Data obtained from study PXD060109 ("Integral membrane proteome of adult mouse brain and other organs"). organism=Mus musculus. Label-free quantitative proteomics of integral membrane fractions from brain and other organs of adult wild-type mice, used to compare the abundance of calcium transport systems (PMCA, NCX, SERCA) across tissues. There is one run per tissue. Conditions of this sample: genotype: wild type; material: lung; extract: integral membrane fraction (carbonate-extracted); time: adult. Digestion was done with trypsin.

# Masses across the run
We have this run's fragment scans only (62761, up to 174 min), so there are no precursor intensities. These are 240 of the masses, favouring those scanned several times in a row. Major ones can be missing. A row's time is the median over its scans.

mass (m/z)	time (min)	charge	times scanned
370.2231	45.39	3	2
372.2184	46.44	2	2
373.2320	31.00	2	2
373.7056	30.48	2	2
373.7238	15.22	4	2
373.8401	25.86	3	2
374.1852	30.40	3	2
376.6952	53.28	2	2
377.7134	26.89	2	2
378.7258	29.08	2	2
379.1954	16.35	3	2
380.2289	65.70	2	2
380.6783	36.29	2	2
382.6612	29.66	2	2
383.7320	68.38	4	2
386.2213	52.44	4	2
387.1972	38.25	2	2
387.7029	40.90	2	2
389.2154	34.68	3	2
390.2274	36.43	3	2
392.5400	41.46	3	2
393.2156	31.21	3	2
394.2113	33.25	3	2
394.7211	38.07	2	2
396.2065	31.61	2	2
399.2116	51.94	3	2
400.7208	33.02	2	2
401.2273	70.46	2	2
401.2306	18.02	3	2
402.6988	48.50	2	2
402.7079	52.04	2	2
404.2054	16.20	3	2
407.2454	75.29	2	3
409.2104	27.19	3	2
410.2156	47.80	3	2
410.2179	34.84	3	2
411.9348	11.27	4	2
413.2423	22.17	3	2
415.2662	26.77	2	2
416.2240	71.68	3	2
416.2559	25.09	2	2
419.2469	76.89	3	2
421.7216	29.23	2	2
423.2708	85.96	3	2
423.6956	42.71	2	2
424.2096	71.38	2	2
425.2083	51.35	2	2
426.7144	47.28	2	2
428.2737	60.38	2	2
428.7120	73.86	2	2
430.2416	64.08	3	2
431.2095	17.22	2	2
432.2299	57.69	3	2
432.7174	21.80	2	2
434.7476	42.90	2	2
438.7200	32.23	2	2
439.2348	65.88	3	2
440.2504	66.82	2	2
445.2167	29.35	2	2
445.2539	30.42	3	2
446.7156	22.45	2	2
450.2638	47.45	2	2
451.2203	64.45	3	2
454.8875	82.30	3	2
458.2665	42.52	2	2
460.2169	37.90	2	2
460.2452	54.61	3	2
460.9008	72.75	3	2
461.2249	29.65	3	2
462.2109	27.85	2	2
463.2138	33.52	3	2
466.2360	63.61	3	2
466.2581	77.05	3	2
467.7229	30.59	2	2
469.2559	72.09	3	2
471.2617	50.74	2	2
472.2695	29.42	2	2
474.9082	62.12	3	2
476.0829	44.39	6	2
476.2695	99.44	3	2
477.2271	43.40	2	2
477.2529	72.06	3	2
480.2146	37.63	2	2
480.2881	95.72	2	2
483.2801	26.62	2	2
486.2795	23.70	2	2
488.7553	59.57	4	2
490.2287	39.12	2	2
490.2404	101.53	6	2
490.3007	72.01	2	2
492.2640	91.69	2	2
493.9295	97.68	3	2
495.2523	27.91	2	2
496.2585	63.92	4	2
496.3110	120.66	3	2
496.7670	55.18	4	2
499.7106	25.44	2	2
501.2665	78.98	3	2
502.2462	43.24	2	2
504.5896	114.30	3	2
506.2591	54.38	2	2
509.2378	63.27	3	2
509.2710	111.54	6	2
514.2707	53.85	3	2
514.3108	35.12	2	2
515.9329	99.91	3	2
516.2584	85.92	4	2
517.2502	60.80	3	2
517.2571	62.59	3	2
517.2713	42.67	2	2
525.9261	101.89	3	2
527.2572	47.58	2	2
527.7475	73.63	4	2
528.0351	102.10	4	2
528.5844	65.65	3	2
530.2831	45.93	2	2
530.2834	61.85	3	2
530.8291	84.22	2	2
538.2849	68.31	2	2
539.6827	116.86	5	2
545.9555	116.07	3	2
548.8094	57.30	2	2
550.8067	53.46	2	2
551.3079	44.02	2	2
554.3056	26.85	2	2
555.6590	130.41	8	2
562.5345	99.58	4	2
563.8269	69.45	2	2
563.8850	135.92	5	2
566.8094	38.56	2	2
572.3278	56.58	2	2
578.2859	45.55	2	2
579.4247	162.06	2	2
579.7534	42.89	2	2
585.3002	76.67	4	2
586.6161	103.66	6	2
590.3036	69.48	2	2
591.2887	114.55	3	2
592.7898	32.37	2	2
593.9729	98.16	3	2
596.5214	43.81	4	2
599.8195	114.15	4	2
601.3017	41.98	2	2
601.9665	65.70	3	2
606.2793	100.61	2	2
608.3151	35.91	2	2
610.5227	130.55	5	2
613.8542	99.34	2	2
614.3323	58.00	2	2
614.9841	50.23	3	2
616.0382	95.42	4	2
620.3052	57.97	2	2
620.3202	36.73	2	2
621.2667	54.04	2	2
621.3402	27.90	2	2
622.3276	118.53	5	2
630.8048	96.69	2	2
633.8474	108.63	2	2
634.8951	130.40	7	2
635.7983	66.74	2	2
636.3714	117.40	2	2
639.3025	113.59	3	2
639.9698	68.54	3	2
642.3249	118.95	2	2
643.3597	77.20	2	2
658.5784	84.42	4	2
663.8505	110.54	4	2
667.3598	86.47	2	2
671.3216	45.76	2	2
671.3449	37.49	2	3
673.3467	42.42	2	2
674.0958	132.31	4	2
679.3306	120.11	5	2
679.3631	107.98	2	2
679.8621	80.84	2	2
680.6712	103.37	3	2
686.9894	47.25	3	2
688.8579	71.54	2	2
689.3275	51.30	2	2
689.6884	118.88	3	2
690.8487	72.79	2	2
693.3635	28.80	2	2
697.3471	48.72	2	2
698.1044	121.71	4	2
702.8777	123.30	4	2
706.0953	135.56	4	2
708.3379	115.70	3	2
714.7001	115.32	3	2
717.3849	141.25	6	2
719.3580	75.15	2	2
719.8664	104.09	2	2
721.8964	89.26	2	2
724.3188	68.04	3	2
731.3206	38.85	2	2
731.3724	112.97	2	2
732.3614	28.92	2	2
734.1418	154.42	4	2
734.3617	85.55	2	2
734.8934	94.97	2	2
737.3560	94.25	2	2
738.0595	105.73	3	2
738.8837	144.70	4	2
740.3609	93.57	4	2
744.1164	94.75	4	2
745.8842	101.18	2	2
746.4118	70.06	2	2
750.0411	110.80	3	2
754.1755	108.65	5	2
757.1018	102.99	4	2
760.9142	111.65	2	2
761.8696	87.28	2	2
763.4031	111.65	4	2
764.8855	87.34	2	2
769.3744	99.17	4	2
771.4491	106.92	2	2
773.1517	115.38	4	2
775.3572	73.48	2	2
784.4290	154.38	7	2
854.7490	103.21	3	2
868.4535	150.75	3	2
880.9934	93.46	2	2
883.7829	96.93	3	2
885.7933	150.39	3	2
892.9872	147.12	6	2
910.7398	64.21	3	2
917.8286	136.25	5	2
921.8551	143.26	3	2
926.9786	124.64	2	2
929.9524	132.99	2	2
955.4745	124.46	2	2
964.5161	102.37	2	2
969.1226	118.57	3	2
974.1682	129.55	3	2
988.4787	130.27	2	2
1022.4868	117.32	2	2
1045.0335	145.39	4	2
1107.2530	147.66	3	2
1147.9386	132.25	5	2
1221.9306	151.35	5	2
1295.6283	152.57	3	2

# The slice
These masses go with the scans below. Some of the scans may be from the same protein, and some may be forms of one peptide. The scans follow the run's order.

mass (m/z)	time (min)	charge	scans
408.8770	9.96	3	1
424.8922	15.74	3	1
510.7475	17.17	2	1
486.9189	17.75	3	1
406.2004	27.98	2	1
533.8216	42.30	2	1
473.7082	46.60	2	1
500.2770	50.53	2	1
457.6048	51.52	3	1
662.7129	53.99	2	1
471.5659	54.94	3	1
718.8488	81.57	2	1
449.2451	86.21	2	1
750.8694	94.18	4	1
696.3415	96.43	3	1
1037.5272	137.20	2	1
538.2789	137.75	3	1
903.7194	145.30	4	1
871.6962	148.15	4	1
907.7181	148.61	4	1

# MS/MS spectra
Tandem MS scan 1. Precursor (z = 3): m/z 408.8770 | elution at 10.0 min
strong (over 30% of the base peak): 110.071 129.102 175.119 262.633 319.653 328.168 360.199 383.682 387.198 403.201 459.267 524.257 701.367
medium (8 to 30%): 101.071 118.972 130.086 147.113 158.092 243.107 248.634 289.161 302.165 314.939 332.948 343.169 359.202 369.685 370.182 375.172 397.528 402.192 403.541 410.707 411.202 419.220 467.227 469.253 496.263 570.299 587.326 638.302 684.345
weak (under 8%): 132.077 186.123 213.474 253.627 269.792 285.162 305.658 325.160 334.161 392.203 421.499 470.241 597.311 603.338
Peaks accounted for:
175.119 → y1 +R
289.161 → y2 +N
360.199 → y3 +A
459.267 → y4 +V
587.326 → y5 +Q
701.367 → y6 +N
387.198 → b3 +RTE
524.257 → b4 +H
262.633 → b4++
638.302 → b5 +N
319.653 → b5++
383.682 → b6++ +Q
158.092 → y1-NH3
343.169 → y3-NH3
570.299 → y5-NH3
684.345 → y6-NH3
411.202 → y7-NH3++
253.627 → b4-H2O++
375.172 → b6-NH3++
359.202 → a3
496.263 → a4
403.201 → parent-NH3+++
243.107 → internal-NQ
101.071 → imm. Q
110.071 → imm. H
ID: RTEHNQVANR
Probability: 99%
Protein: a variant or close relative of Lamina-associated polypeptide 2, isoforms beta/delta/epsilon/gamma (Tmpo, Q61029)

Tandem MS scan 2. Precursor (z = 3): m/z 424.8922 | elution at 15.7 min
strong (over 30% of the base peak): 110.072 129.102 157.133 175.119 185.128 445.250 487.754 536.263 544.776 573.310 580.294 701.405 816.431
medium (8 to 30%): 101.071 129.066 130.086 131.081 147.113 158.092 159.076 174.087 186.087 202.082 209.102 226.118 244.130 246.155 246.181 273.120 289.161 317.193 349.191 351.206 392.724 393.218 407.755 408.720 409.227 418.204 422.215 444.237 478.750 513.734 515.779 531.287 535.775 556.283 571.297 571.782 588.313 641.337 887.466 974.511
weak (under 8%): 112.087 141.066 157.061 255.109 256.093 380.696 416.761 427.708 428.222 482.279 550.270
Peaks accounted for:
175.119 → y1 +R
246.155 → y2 +A
317.193 → y3 +A
445.250 → y4 +Q
573.310 → y5 +Q
701.405 → y6 +K
351.206 → y6++
816.431 → y7 +D
408.720 → y7++
887.466 → y8 +A
444.237 → y8++
487.754 → y9++ +S
544.776 → y10++ +N
580.294 → y11++ +A
185.128 → b2 +LA
158.092 → y1-NH3
428.222 → y4-NH3
556.283 → y5-NH3
535.775 → y10-H2O++
536.263 → y10-NH3++
571.782 → y11-NH3++
157.133 → a2
131.081 → internal-SA-CO
141.066 → internal-SA-H2O
159.076 → internal-SA
174.087 → internal-NS-CO
186.087 → internal-AN
202.082 → internal-NS
244.130 → internal-DK
255.109 → internal-ANS-H2O
273.120 → internal-ANS
101.071 → imm. Q
112.087 → imm. R-NH3
ID: LANSADKQQAAR
Probability: 99%
Protein: Transmembrane and coiled-coil domains protein 1 (Tmcc1, Q69ZZ6)

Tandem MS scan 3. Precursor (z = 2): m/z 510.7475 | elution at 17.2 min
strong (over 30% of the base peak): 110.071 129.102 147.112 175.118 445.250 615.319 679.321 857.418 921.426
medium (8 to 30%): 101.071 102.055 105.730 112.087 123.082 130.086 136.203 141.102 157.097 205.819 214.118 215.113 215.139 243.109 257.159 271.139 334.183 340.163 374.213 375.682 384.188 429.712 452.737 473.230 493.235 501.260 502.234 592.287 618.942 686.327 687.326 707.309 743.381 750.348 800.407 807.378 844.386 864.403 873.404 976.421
Peaks accounted for:
175.118 → y1 +R
374.213 → y3 +AQ
445.250 → y4 +A
592.287 → y5 +M[Oxidation]
679.321 → y6 +S
340.163 → y6++
750.348 → y7 +A
375.682 → y7++
807.378 → y8 +G
864.403 → y9 +G
921.426 → y10 +G
157.097 → b2 +VG
214.118 → b3 +G
271.139 → b4 +G
615.319 → y6-CH4SO
743.381 → y8-CH4SO
857.418 → y10-CH4SO
129.102 → a2
502.234 → parent-NH3++
243.109 → internal-GGGA
101.071 → imm. Q
112.087 → imm. R-NH3
ID: VGGGASM[Oxidation]AAQR
Probability: 99%
Protein: Semaphorin-4A (Sema4a, Q62178)

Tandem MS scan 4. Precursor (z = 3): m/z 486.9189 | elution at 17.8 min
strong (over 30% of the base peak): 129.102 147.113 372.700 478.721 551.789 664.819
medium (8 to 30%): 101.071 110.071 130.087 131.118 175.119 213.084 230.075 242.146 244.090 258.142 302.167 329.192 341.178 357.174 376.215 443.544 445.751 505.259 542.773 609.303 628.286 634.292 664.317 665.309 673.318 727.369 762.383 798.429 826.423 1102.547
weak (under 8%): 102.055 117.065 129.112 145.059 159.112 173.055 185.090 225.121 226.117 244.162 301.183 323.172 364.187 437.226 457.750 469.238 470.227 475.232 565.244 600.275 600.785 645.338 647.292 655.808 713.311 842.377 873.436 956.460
Peaks accounted for:
147.113 → y1 +K
376.215 → y3 +TQ
505.259 → y4 +E
634.292 → y5 +E
762.383 → y6 +K
445.751 → y7++ +K
1102.547 → y9 +PD
551.789 → y9++
609.303 → y10++ +D
673.318 → y11++ +Q
242.146 → b2 +IQ
357.174 → b3 +D
129.102 → y1-H2O
130.087 → y1-NH3
258.142 → y2-NH3
372.700 → y6-H2O++
542.773 → y9-H2O++
600.785 → y10-NH3++
664.317 → y11-H2O++
664.819 → y11-NH3++
225.121 → b2-NH3
469.238 → b8-NH3++
185.090 → internal-DP-CO
213.084 → internal-DP
244.090 → internal-QD
341.178 → internal-PDK
101.071 → imm. Q
102.055 → imm. E
ID: IQDPDKKEETQK
Probability: 99%
Protein: C-type lectin domain family 12 member A (Clec12a, Q504P2)

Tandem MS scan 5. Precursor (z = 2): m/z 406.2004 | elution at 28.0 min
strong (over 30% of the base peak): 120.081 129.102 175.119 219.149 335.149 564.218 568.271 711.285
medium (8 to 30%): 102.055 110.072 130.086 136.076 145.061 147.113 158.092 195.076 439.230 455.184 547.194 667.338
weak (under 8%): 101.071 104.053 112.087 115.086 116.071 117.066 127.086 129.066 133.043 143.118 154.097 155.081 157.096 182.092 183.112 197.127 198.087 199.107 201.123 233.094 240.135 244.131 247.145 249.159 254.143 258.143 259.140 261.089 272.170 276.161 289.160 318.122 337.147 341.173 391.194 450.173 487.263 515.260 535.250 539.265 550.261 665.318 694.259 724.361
Peaks accounted for:
175.119 → y1 +R
439.230 → y3 +YT
568.271 → y4 +E
667.338 → y5 +V
724.361 → y6 +G
145.061 → b2 +SG
244.131 → b3 +V
158.092 → y1-NH3
259.140 → y2-NH3
550.261 → y4-H2O
117.066 → a2
102.055 → imm. E
112.087 → imm. R-NH3
136.076 → imm. Y
ID: SGVEYTR
Probability: 99%
Protein: Semaphorin-4A (Sema4a, Q62178)

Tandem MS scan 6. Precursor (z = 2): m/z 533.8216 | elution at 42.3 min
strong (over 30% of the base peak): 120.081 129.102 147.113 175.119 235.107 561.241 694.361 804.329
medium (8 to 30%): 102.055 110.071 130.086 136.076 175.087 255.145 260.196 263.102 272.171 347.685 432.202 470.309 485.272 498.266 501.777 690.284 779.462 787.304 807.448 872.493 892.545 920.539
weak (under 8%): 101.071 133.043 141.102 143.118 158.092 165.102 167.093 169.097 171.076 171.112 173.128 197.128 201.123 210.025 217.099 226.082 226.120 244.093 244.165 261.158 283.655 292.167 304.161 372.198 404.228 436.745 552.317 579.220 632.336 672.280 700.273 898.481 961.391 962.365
Peaks accounted for:
147.113 → y1 +K
260.196 → y2 +I
372.198 → b3 +RQS
283.655 → b5++ +PP
694.361 → b6 +Q
347.685 → b6++
807.448 → b7 +L
404.228 → b7++
920.539 → b8 +I
129.102 → y1-H2O
130.086 → y1-NH3
101.071 → imm. Q
ID: RQSPPQLIK
Probability: 95%
Protein: Semaphorin-4A (Sema4a, Q62178)
Apparently also in the isolation window: DFNEEC[Carbamidomethyl]PR, charge 2, m/z 533.72; its peaks: y1 175.119, b2 263.102, y2 272.171, y3 432.202, y4 561.241, y5 690.284, y6 804.329

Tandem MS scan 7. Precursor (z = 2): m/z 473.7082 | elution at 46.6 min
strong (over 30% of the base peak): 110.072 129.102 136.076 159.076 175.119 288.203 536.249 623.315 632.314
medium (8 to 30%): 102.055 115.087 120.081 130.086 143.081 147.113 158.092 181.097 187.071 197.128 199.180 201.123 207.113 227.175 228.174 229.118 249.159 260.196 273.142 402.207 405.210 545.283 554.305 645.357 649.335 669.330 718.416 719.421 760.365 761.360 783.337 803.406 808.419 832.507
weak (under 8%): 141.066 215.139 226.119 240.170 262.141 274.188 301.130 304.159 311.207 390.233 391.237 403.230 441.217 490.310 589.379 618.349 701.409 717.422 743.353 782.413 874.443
Peaks accounted for:
175.119 → y1 +R
403.230 → y3 +ID
623.315 → y5 +GY
783.337 → y6 +C[Carbamidomethyl]
158.092 → y1-NH3
136.076 → imm. Y
ID: YC[Carbamidomethyl]GYIDR
Probability: 98%
Protein: C-type lectin domain family 12 member A (Clec12a, Q504P2)

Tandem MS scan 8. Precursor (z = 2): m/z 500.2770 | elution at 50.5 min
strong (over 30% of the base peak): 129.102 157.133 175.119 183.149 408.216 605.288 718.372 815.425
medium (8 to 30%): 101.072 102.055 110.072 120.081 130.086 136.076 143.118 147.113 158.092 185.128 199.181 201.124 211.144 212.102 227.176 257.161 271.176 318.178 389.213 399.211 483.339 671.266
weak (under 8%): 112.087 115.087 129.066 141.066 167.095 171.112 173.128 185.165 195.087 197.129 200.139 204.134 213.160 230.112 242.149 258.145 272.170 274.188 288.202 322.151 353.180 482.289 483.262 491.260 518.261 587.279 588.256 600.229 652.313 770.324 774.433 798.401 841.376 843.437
Peaks accounted for:
147.113 → y1 +K
204.134 → y2 +G
318.178 → y3 +N
389.213 → y4 +A
518.261 → y5 +E
605.288 → y6 +S
718.372 → y7 +L
815.425 → y8 +P
408.216 → y8++
185.128 → b2 +AL
129.102 → y1-H2O
130.086 → y1-NH3
587.279 → y6-H2O
588.256 → y6-NH3
798.401 → y8-NH3
399.211 → y8-H2O++
157.133 → a2
173.128 → internal-LS-CO
183.149 → internal-LP-CO
201.124 → internal-LS
211.144 → internal-LP
102.055 → imm. E
ID: ALPLSEANGK
Probability: 99%
Protein: Interleukin-6 receptor subunit beta (Il6st, Q00560)

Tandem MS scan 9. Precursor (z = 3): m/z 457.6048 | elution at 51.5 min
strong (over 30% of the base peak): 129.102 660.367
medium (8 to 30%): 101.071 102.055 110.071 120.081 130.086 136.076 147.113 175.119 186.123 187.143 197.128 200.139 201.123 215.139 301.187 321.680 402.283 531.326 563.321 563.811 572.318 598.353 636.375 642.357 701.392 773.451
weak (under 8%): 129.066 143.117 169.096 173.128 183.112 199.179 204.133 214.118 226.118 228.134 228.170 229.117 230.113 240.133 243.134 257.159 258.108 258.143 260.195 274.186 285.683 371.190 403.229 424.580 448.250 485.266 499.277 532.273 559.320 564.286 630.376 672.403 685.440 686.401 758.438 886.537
Peaks accounted for:
147.113 → y1 +K
402.283 → y3 +VR
531.326 → y4 +E
660.367 → y5 +E
773.451 → y6 +L
886.537 → y7 +L
572.318 → y9++ +QE
636.375 → y10++ +K
424.580 → y10+++
228.170 → b2 +VK
485.266 → b4 +QE
598.353 → b5 +L
129.102 → y1-H2O
130.086 → y1-NH3
257.159 → y4-H2O++
642.357 → y5-H2O
321.680 → y5-H2O++
499.277 → y8-H2O++
563.321 → y9-H2O++
563.811 → y9-NH3++
371.190 → internal-QEL
101.071 → imm. Q
102.055 → imm. E
ID: VKQELLEEVRK
Probability: 99%
Protein: Vasodilator-stimulated phosphoprotein (Vasp, P70460)

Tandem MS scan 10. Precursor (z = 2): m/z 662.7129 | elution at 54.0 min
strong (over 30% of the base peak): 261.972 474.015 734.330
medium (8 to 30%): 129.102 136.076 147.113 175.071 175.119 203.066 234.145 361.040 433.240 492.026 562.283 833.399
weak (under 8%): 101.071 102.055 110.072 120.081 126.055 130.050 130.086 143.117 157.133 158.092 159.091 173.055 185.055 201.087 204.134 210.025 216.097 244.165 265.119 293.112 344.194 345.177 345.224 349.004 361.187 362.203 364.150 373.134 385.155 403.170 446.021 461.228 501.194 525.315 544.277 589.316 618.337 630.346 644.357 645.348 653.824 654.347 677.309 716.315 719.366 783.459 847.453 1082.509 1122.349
Peaks accounted for: -
ID: no peptide assigned

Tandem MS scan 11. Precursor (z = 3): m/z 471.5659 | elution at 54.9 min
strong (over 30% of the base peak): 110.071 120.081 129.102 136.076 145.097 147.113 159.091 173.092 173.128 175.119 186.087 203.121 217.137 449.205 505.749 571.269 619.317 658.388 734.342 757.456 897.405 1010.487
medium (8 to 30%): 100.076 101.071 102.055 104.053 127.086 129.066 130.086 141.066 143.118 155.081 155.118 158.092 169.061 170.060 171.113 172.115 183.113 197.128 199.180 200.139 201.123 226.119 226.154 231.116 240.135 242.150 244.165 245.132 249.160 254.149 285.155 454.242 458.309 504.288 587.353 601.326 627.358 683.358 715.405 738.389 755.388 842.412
Peaks accounted for:
175.119 → y1 +R
504.288 → y4 +SNK
619.317 → y5 +D
734.342 → y6 +D
897.405 → y7 +Y
449.205 → y7++
1010.487 → y8 +L
505.749 → y8++
571.269 → y9++ +M
173.092 → b2 +AT
158.092 → y1-NH3
155.081 → b2-H2O
254.149 → b3-H2O
145.097 → a2
244.165 → a3
104.053 → imm. M
136.076 → imm. Y
ID: ATVMLYDDSNKR
Probability: 99%
Protein: Vasodilator-stimulated phosphoprotein (Vasp, P70460)

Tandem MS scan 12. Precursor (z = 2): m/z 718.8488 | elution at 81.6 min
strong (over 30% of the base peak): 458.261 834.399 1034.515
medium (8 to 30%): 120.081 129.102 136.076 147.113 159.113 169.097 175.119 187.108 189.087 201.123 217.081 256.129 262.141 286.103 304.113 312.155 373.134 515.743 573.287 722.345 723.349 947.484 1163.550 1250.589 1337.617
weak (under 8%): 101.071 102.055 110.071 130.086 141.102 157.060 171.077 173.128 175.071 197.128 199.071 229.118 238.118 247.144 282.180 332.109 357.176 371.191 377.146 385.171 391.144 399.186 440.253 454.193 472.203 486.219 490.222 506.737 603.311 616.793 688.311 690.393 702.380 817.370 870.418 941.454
Peaks accounted for:
147.113 → y1 +K
262.141 → y2 +D
458.261 → y4 +PV
573.287 → y5 +D
834.399 → y7 +NF
947.484 → y8 +I
1034.515 → y9 +S
1163.550 → y10 +E
1250.589 → y11 +S
1337.617 → y12 +S
187.108 → b2 +VS
129.102 → y1-H2O
130.086 → y1-NH3
440.253 → y4-H2O
817.370 → y7-NH3
616.793 → y11-H2O++
169.097 → b2-H2O
256.129 → b3-H2O
385.171 → b4-H2O
472.203 → b5-H2O
159.113 → a2
157.060 → internal-SS-H2O
173.128 → internal-SI-CO
175.071 → internal-SS
189.087 → internal-SE-CO
197.128 → internal-PV
199.071 → internal-SE-H2O
201.123 → internal-SI
217.081 → internal-SE
286.103 → internal-SSE-H2O
304.113 → internal-SSE
312.155 → internal-DPV
377.146 → internal-NFD
391.144 → internal-SSES
102.055 → imm. E
120.081 → imm. F
ID: VSSESINFDPVDK
Probability: 99%
Protein: Interleukin-6 receptor subunit beta (Il6st, Q00560)

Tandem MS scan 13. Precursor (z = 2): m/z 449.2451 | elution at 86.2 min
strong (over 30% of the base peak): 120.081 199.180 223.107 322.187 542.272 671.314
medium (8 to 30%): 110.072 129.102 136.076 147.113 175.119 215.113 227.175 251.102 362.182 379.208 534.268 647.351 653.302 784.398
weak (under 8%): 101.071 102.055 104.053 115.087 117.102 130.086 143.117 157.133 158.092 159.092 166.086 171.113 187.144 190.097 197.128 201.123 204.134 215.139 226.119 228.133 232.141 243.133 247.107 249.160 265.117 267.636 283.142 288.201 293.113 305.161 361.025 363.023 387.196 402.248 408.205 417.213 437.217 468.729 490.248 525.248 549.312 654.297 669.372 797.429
Peaks accounted for:
175.119 → y1 +R
322.187 → y2 +F
437.217 → y3 +D
671.314 → y5 +YA
784.398 → y6 +L
227.175 → b2 +LL
158.092 → y1-NH3
305.161 → y2-NH3
653.302 → y5-H2O
199.180 → a2
120.081 → imm. F
136.076 → imm. Y
ID: LLYADFR
Probability: 98%
Protein: Myosin-7B (Myh7b, A2AQP0)

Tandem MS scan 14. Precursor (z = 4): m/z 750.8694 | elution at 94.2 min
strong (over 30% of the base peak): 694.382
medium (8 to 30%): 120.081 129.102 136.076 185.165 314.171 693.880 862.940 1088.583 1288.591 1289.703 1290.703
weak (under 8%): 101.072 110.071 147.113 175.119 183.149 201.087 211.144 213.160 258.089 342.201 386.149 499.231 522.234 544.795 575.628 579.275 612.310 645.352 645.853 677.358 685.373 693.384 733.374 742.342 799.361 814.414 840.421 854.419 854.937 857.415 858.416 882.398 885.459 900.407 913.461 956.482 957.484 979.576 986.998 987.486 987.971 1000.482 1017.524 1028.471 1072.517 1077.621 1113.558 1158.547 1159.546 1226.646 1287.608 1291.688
Peaks accounted for:
147.113 → y1 +K
677.358 → y6
885.459 → y8 +HA
1000.482 → y9 +D
1113.558 → y10 +L
1226.646 → y11 +L
814.414 → y14++ +C[Carbamidomethyl]QL
862.940 → y15++ +P
575.628 → y15+++
913.461 → y16++ +T
986.998 → y17++ +F
579.275 → b5
742.342 → b6 +Y
799.361 → b7 +G
900.407 → b8 +T
1028.471 → b9 +Q
129.102 → y1-H2O
854.419 → y15-NH3++
882.398 → b8-H2O
386.149 → internal-PC[Carbamidomethyl]Q
499.231 → internal-PC[Carbamidomethyl]QL
101.072 → imm. Q
110.071 → imm. H
120.081 → imm. F
136.076 → imm. Y
ID: KYESAYGTQFTPC[Carbamidomethyl]QLLLDHANNSSKK
Probability: 99%
Protein: Trifunctional enzyme subunit alpha, mitochondrial (Hadha, Q8BMS1)
Apparently also in the isolation window: IVESDVGDSFYIR, charge 2, m/z 750.37; its peaks: y1 175.119, b2 213.160, b3 342.201, y7 857.415, y8 956.482, y10 1158.547

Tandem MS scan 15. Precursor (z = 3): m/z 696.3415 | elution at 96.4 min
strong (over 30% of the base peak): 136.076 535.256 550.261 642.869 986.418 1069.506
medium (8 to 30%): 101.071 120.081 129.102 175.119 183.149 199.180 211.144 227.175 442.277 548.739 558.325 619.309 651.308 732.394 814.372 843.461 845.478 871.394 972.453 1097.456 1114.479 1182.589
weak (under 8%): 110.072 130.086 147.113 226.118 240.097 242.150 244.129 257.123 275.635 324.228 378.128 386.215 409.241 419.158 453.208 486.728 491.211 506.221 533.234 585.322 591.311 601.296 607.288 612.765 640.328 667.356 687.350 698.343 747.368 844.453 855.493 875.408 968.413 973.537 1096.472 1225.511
Peaks accounted for: -
ID: none found
Several fragments fit a peptide of similar m/z: IPLPPSWTDNPR, charge 2, m/z 696.87; its peaks: y1 175.119, b2 211.144, b3 324.228, y3 386.215, y8 972.453, y9 1069.506, y10 1182.589

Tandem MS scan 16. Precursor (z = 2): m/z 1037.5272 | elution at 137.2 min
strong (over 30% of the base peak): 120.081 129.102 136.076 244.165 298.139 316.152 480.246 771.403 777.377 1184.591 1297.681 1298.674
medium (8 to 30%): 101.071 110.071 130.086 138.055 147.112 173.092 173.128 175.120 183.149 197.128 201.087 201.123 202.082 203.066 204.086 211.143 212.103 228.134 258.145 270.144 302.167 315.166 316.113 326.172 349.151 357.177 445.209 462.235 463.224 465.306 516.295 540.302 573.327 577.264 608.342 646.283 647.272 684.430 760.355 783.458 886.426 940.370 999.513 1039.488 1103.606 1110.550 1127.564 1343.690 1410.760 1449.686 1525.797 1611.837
Peaks accounted for:
147.112 → y1 +K
480.246 → y4 +GFE
608.342 → y5 +K
771.403 → y6 +Y
886.426 → y7 +D
999.513 → y8 +L
1127.564 → y9 +Q
1184.591 → y10 +G
1297.681 → y11 +I
1410.760 → y12 +L
1611.837 → y14 +SN
203.066 → b2 +DS
316.152 → b3 +I
463.224 → b4 +F
777.377 → b7 +SNL
129.102 → y1-H2O
130.086 → y1-NH3
258.145 → y2-H2O
462.235 → y4-H2O
1110.550 → y9-NH3
298.139 → b3-H2O
445.209 → b4-H2O
646.283 → b6-H2O
647.272 → b6-NH3
760.355 → b7-NH3
1449.686 → b13-NH3
173.128 → internal-SI-CO
201.123 → internal-SI
202.082 → internal-SN
228.134 → internal-NL
315.166 → internal-SNL
349.151 → internal-FSN
357.177 → internal-QLD
101.071 → imm. Q
120.081 → imm. F
136.076 → imm. Y
1298.674 → y11 13C
ID: DSIFSNLIGQLDYKGFEK
Probability: 99%
Protein: Trifunctional enzyme subunit alpha, mitochondrial (Hadha, Q8BMS1)

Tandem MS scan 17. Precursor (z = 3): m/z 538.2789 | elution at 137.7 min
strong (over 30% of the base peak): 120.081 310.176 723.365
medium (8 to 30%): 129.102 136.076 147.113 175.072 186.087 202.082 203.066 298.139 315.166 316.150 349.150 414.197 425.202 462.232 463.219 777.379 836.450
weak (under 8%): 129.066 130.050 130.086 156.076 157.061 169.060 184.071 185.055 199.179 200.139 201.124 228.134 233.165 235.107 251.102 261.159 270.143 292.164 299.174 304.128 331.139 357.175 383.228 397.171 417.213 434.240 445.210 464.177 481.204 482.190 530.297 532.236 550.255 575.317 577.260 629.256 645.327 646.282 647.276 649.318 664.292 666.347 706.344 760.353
Relative to scan 16, this peptide measures about 461.22 Da lighter. Shared peaks include that scan's b2, b3, b4, b7 and y1. Shifted by that mass: that scan's y6 to 310.176 (y2 here), y7 to 425.202 (y3 here), y9 to 666.347 (y5 here), y10 to 723.365 (y6 here), y11 to 836.450 (y7 here).
Peaks accounted for:
147.113 → y1 +K
310.176 → y2 +Y
425.202 → y3 +D
666.347 → y5 +QL
723.365 → y6 +G
836.450 → y7 +I
203.066 → b2 +DS
316.150 → b3 +I
463.219 → b4 +F
550.255 → b5 +S
664.292 → b6 +N
777.379 → b7 +L
129.102 → y1-H2O
130.086 → y1-NH3
292.164 → y2-H2O
649.318 → y5-NH3
706.344 → y6-NH3
185.055 → b2-H2O
298.139 → b3-H2O
445.210 → b4-H2O
532.236 → b5-H2O
646.282 → b6-H2O
760.353 → b7-NH3
175.072 → a2
184.071 → internal-SN-H2O
186.087 → internal-GQ
200.139 → internal-NL-CO
201.124 → internal-SI
202.082 → internal-SN
228.134 → internal-NL
233.165 → internal-IF-CO
235.107 → internal-FS
261.159 → internal-IF
315.166 → internal-SNL
331.139 → internal-FSN-H2O
349.150 → internal-FSN
357.175 → internal-QLD
414.197 → internal-GQLD
462.232 → internal-IFSN
120.081 → imm. F
136.076 → imm. Y
ID: DSIFSNLIGQLDYK
Probability: 99%
Protein: Trifunctional enzyme subunit alpha, mitochondrial (Hadha, Q8BMS1)

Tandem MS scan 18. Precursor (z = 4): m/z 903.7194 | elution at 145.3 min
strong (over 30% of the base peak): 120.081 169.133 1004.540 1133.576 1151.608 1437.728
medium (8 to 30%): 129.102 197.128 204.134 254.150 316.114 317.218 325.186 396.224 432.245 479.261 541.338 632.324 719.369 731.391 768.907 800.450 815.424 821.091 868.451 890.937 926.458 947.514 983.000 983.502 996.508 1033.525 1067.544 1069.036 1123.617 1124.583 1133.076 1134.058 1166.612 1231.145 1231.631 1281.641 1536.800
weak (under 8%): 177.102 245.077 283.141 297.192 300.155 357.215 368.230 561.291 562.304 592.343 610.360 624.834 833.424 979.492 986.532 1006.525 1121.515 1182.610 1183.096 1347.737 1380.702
Peaks accounted for:
204.134 → y2 +GK
317.218 → y3 +L
432.245 → y4 +D
561.291 → y5 +E
632.324 → y6 +A
731.391 → y7 +V
868.451 → y8 +H
996.508 → y9 +Q
1067.544 → y10 +A
1166.612 → y11 +V
1281.641 → y12 +D
1380.702 → y13 +V
1437.728 → y14 +G
719.369 → y14++
1536.800 → y15 +V
768.907 → y15++
833.424 → y16++ +E
890.937 → y17++ +D
926.458 → y18++ +A
983.000 → y19++ +L
1033.525 → y20++ +T
1069.036 → y21++ +A
1133.076 → y23++ +GA
1182.610 → y24++ +V
821.091 → y25+++ +P
357.215 → b3 +KLD
541.338 → b5 +AL
800.450 → b8 +TTG
947.514 → b9 +F
1004.540 → b10 +G
1151.608 → b11 +F
624.834 → b12++ +P
1347.737 → b13 +V
129.102 → y1-H2O
979.492 → y9-NH3
986.532 → b10-H2O
1231.631 → b12-NH3
1123.617 → a11
169.133 → internal-PV-CO
197.128 → internal-PV
245.077 → internal-DE
254.150 → internal-PVG
300.155 → internal-LDA
316.114 → internal-ADE
325.186 → internal-PVGA
396.224 → internal-PVGAA
120.081 → imm. F
983.502 → y19++ 13C
1133.576 → y23++ 13C
ID: KLDALTTGFGFPVGAATLADEVGVDVAQHVAEDLGK
Probability: 99%
Protein: Trifunctional enzyme subunit alpha, mitochondrial (Hadha, Q8BMS1)

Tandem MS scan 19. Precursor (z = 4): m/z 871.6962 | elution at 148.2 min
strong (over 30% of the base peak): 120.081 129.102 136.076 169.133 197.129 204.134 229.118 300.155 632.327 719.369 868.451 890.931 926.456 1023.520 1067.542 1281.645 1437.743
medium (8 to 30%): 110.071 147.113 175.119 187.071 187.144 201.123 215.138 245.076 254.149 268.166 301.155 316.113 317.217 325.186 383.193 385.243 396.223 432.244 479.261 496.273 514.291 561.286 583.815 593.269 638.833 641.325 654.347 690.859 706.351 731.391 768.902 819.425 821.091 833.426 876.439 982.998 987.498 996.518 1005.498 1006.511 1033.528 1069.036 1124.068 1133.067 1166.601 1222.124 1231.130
Relative to scan 18, the neutral mass is about 128.09 Da lighter. The peaks in common include that scan's y16++, y17++, y18++, y19++, y20++, y21++, y23++ and y25+++. Moved by the same mass: that scan's b3 to 229.118 (b2 here), b9 to 819.425 (b8 here), b10 to 876.439 (b9 here), b11 to 1023.520 (b10 here).
Peaks accounted for:
147.113 → y1 +K
204.134 → y2 +G
317.217 → y3 +L
432.244 → y4 +D
561.286 → y5 +E
632.327 → y6 +A
731.391 → y7 +V
868.451 → y8 +H
996.518 → y9 +Q
1067.542 → y10 +A
1166.601 → y11 +V
583.815 → y11++
1281.645 → y12 +D
641.325 → y12++
690.859 → y13++ +V
1437.743 → y14 +G
719.369 → y14++
768.902 → y15++ +V
833.426 → y16++ +E
890.931 → y17++ +D
926.456 → y18++ +A
982.998 → y19++ +L
1033.528 → y20++ +T
1069.036 → y21++ +A
1133.067 → y23++ +GA
1231.130 → y25++ +PV
821.091 → y25+++
229.118 → b2 +LD
300.155 → b3 +A
514.291 → b5 +LT
819.425 → b8 +TGF
876.439 → b9 +G
1023.520 → b10 +F
129.102 → y1-H2O
1124.068 → y23-H2O++
1222.124 → y25-H2O++
496.273 → b5-H2O
654.347 → b7-H2O
1005.498 → b10-H2O
201.123 → a2
169.133 → internal-PV-CO
187.071 → internal-DA
187.144 → internal-LT-CO
197.129 → internal-PV
215.138 → internal-LT
245.076 → internal-DE
254.149 → internal-PVG
316.113 → internal-ADE
325.186 → internal-PVGA
396.223 → internal-PVGAA
110.071 → imm. H
120.081 → imm. F
ID: LDALTTGFGFPVGAATLADEVGVDVAQHVAEDLGK
Probability: 99%
Protein: Trifunctional enzyme subunit alpha, mitochondrial (Hadha, Q8BMS1)

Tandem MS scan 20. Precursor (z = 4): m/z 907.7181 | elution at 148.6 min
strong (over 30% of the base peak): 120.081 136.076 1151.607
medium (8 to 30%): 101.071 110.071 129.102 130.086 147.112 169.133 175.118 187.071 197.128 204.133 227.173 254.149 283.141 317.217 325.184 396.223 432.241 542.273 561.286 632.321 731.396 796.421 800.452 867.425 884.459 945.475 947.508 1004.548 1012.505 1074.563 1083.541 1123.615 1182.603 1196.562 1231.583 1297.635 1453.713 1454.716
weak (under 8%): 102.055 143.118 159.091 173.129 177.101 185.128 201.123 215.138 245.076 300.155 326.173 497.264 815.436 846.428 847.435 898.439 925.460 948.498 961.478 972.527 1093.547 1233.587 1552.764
Peaks accounted for:
147.112 → y1 +K
204.133 → y2 +G
317.217 → y3 +L
432.241 → y4 +D
561.286 → y5 +E
632.321 → y6 +A
731.396 → y7 +V
884.459 → y8 +H[Oxidation]
1012.505 → y9 +Q
1083.541 → y10 +A
542.273 → y10++
1182.603 → y11 +V
1297.635 → y12 +D
1453.713 → y14 +GV
800.452 → b8
947.508 → b9 +F
1004.548 → b10 +G
1151.607 → b11 +F
129.102 → y1-H2O
130.086 → y1-NH3
867.425 → y8-NH3
925.460 → y18-H2O++
815.436 → b17-H2O++
1123.615 → a11
169.133 → internal-PV-CO
185.128 → internal-AL
187.071 → internal-DA
197.128 → internal-PV
215.138 → internal-LT
245.076 → internal-DE
254.149 → internal-PVG
300.155 → internal-LDA
325.184 → internal-PVGA
396.223 → internal-PVGAA
101.071 → imm. Q
102.055 → imm. E
110.071 → imm. H
120.081 → imm. F
1454.716 → y14 13C
ID: KLDALTTGFGFPVGAATLADEVGVDVAQH[Oxidation]VAEDLGK
Probability: 40%
Protein: Trifunctional enzyme subunit alpha, mitochondrial (Hadha, Q8BMS1), if the peptide is right

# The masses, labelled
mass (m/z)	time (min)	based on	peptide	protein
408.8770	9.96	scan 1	RTEHNQVANR	a variant or close relative of Tmpo
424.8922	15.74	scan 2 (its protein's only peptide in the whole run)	LANSADKQQAAR	Tmcc1 (rests on one peptide)
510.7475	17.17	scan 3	VGGGASM[Oxidation]AAQR	Sema4a
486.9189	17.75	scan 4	IQDPDKKEETQK	Clec12a
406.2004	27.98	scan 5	SGVEYTR	Sema4a
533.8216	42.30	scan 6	RQSPPQLIK	Sema4a
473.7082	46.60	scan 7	YC[Carbamidomethyl]GYIDR	Clec12a
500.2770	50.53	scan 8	ALPLSEANGK	Il6st
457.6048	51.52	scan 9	VKQELLEEVRK	Vasp
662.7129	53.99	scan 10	no label	-
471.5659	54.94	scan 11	ATVMLYDDSNKR	Vasp
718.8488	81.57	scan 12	VSSESINFDPVDK	Il6st
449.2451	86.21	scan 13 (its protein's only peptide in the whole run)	LLYADFR	Myh7b (rests on one peptide)
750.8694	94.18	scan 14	KYESAYGTQFTPC[Carbamidomethyl]QLLLDHANNSSKK	Hadha
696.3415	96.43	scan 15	no label	-
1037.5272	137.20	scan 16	DSIFSNLIGQLDYKGFEK	Hadha
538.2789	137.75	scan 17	DSIFSNLIGQLDYK	Hadha
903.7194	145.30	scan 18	KLDALTTGFGFPVGAATLADEVGVDVAQHVAEDLGK	Hadha
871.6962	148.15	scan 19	LDALTTGFGFPVGAATLADEVGVDVAQHVAEDLGK	Hadha
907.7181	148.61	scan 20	KLDALTTGFGFPVGAATLADEVGVDVAQH[Oxidation]VAEDLGK (only a guess)	Hadha, if the peptide is right

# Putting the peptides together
- Scans 3, 5 and 6: 3 peptides of Semaphorin-4A (Sema4a, Q62178). These scans cover residues 411-417, 557-565 and 667-677 of its 760 residues.
- Scans 4 and 7: 2 peptides of C-type lectin domain family 12 member A (Clec12a, Q504P2). These scans cover residues 12-23 and 224-230 of its 267 residues.
- Scans 8 and 12: 2 peptides of Interleukin-6 receptor subunit beta (Il6st, Q00560). These scans cover residues 205-217 and 351-360 of its 917 residues.
- Scans 9 and 11: 2 peptides of Vasodilator-stimulated phosphoprotein (Vasp, P70460). These scans cover residues 11-22 and 342-352 of its 375 residues.
- Scans 14, 16, 17, 18 and 19: 5 peptides of Trifunctional enzyme subunit alpha, mitochondrial (Hadha, Q8BMS1). These scans cover residues 423-440, 570-605 and 735-760 of its 763 residues. Scan 20 may belong here too.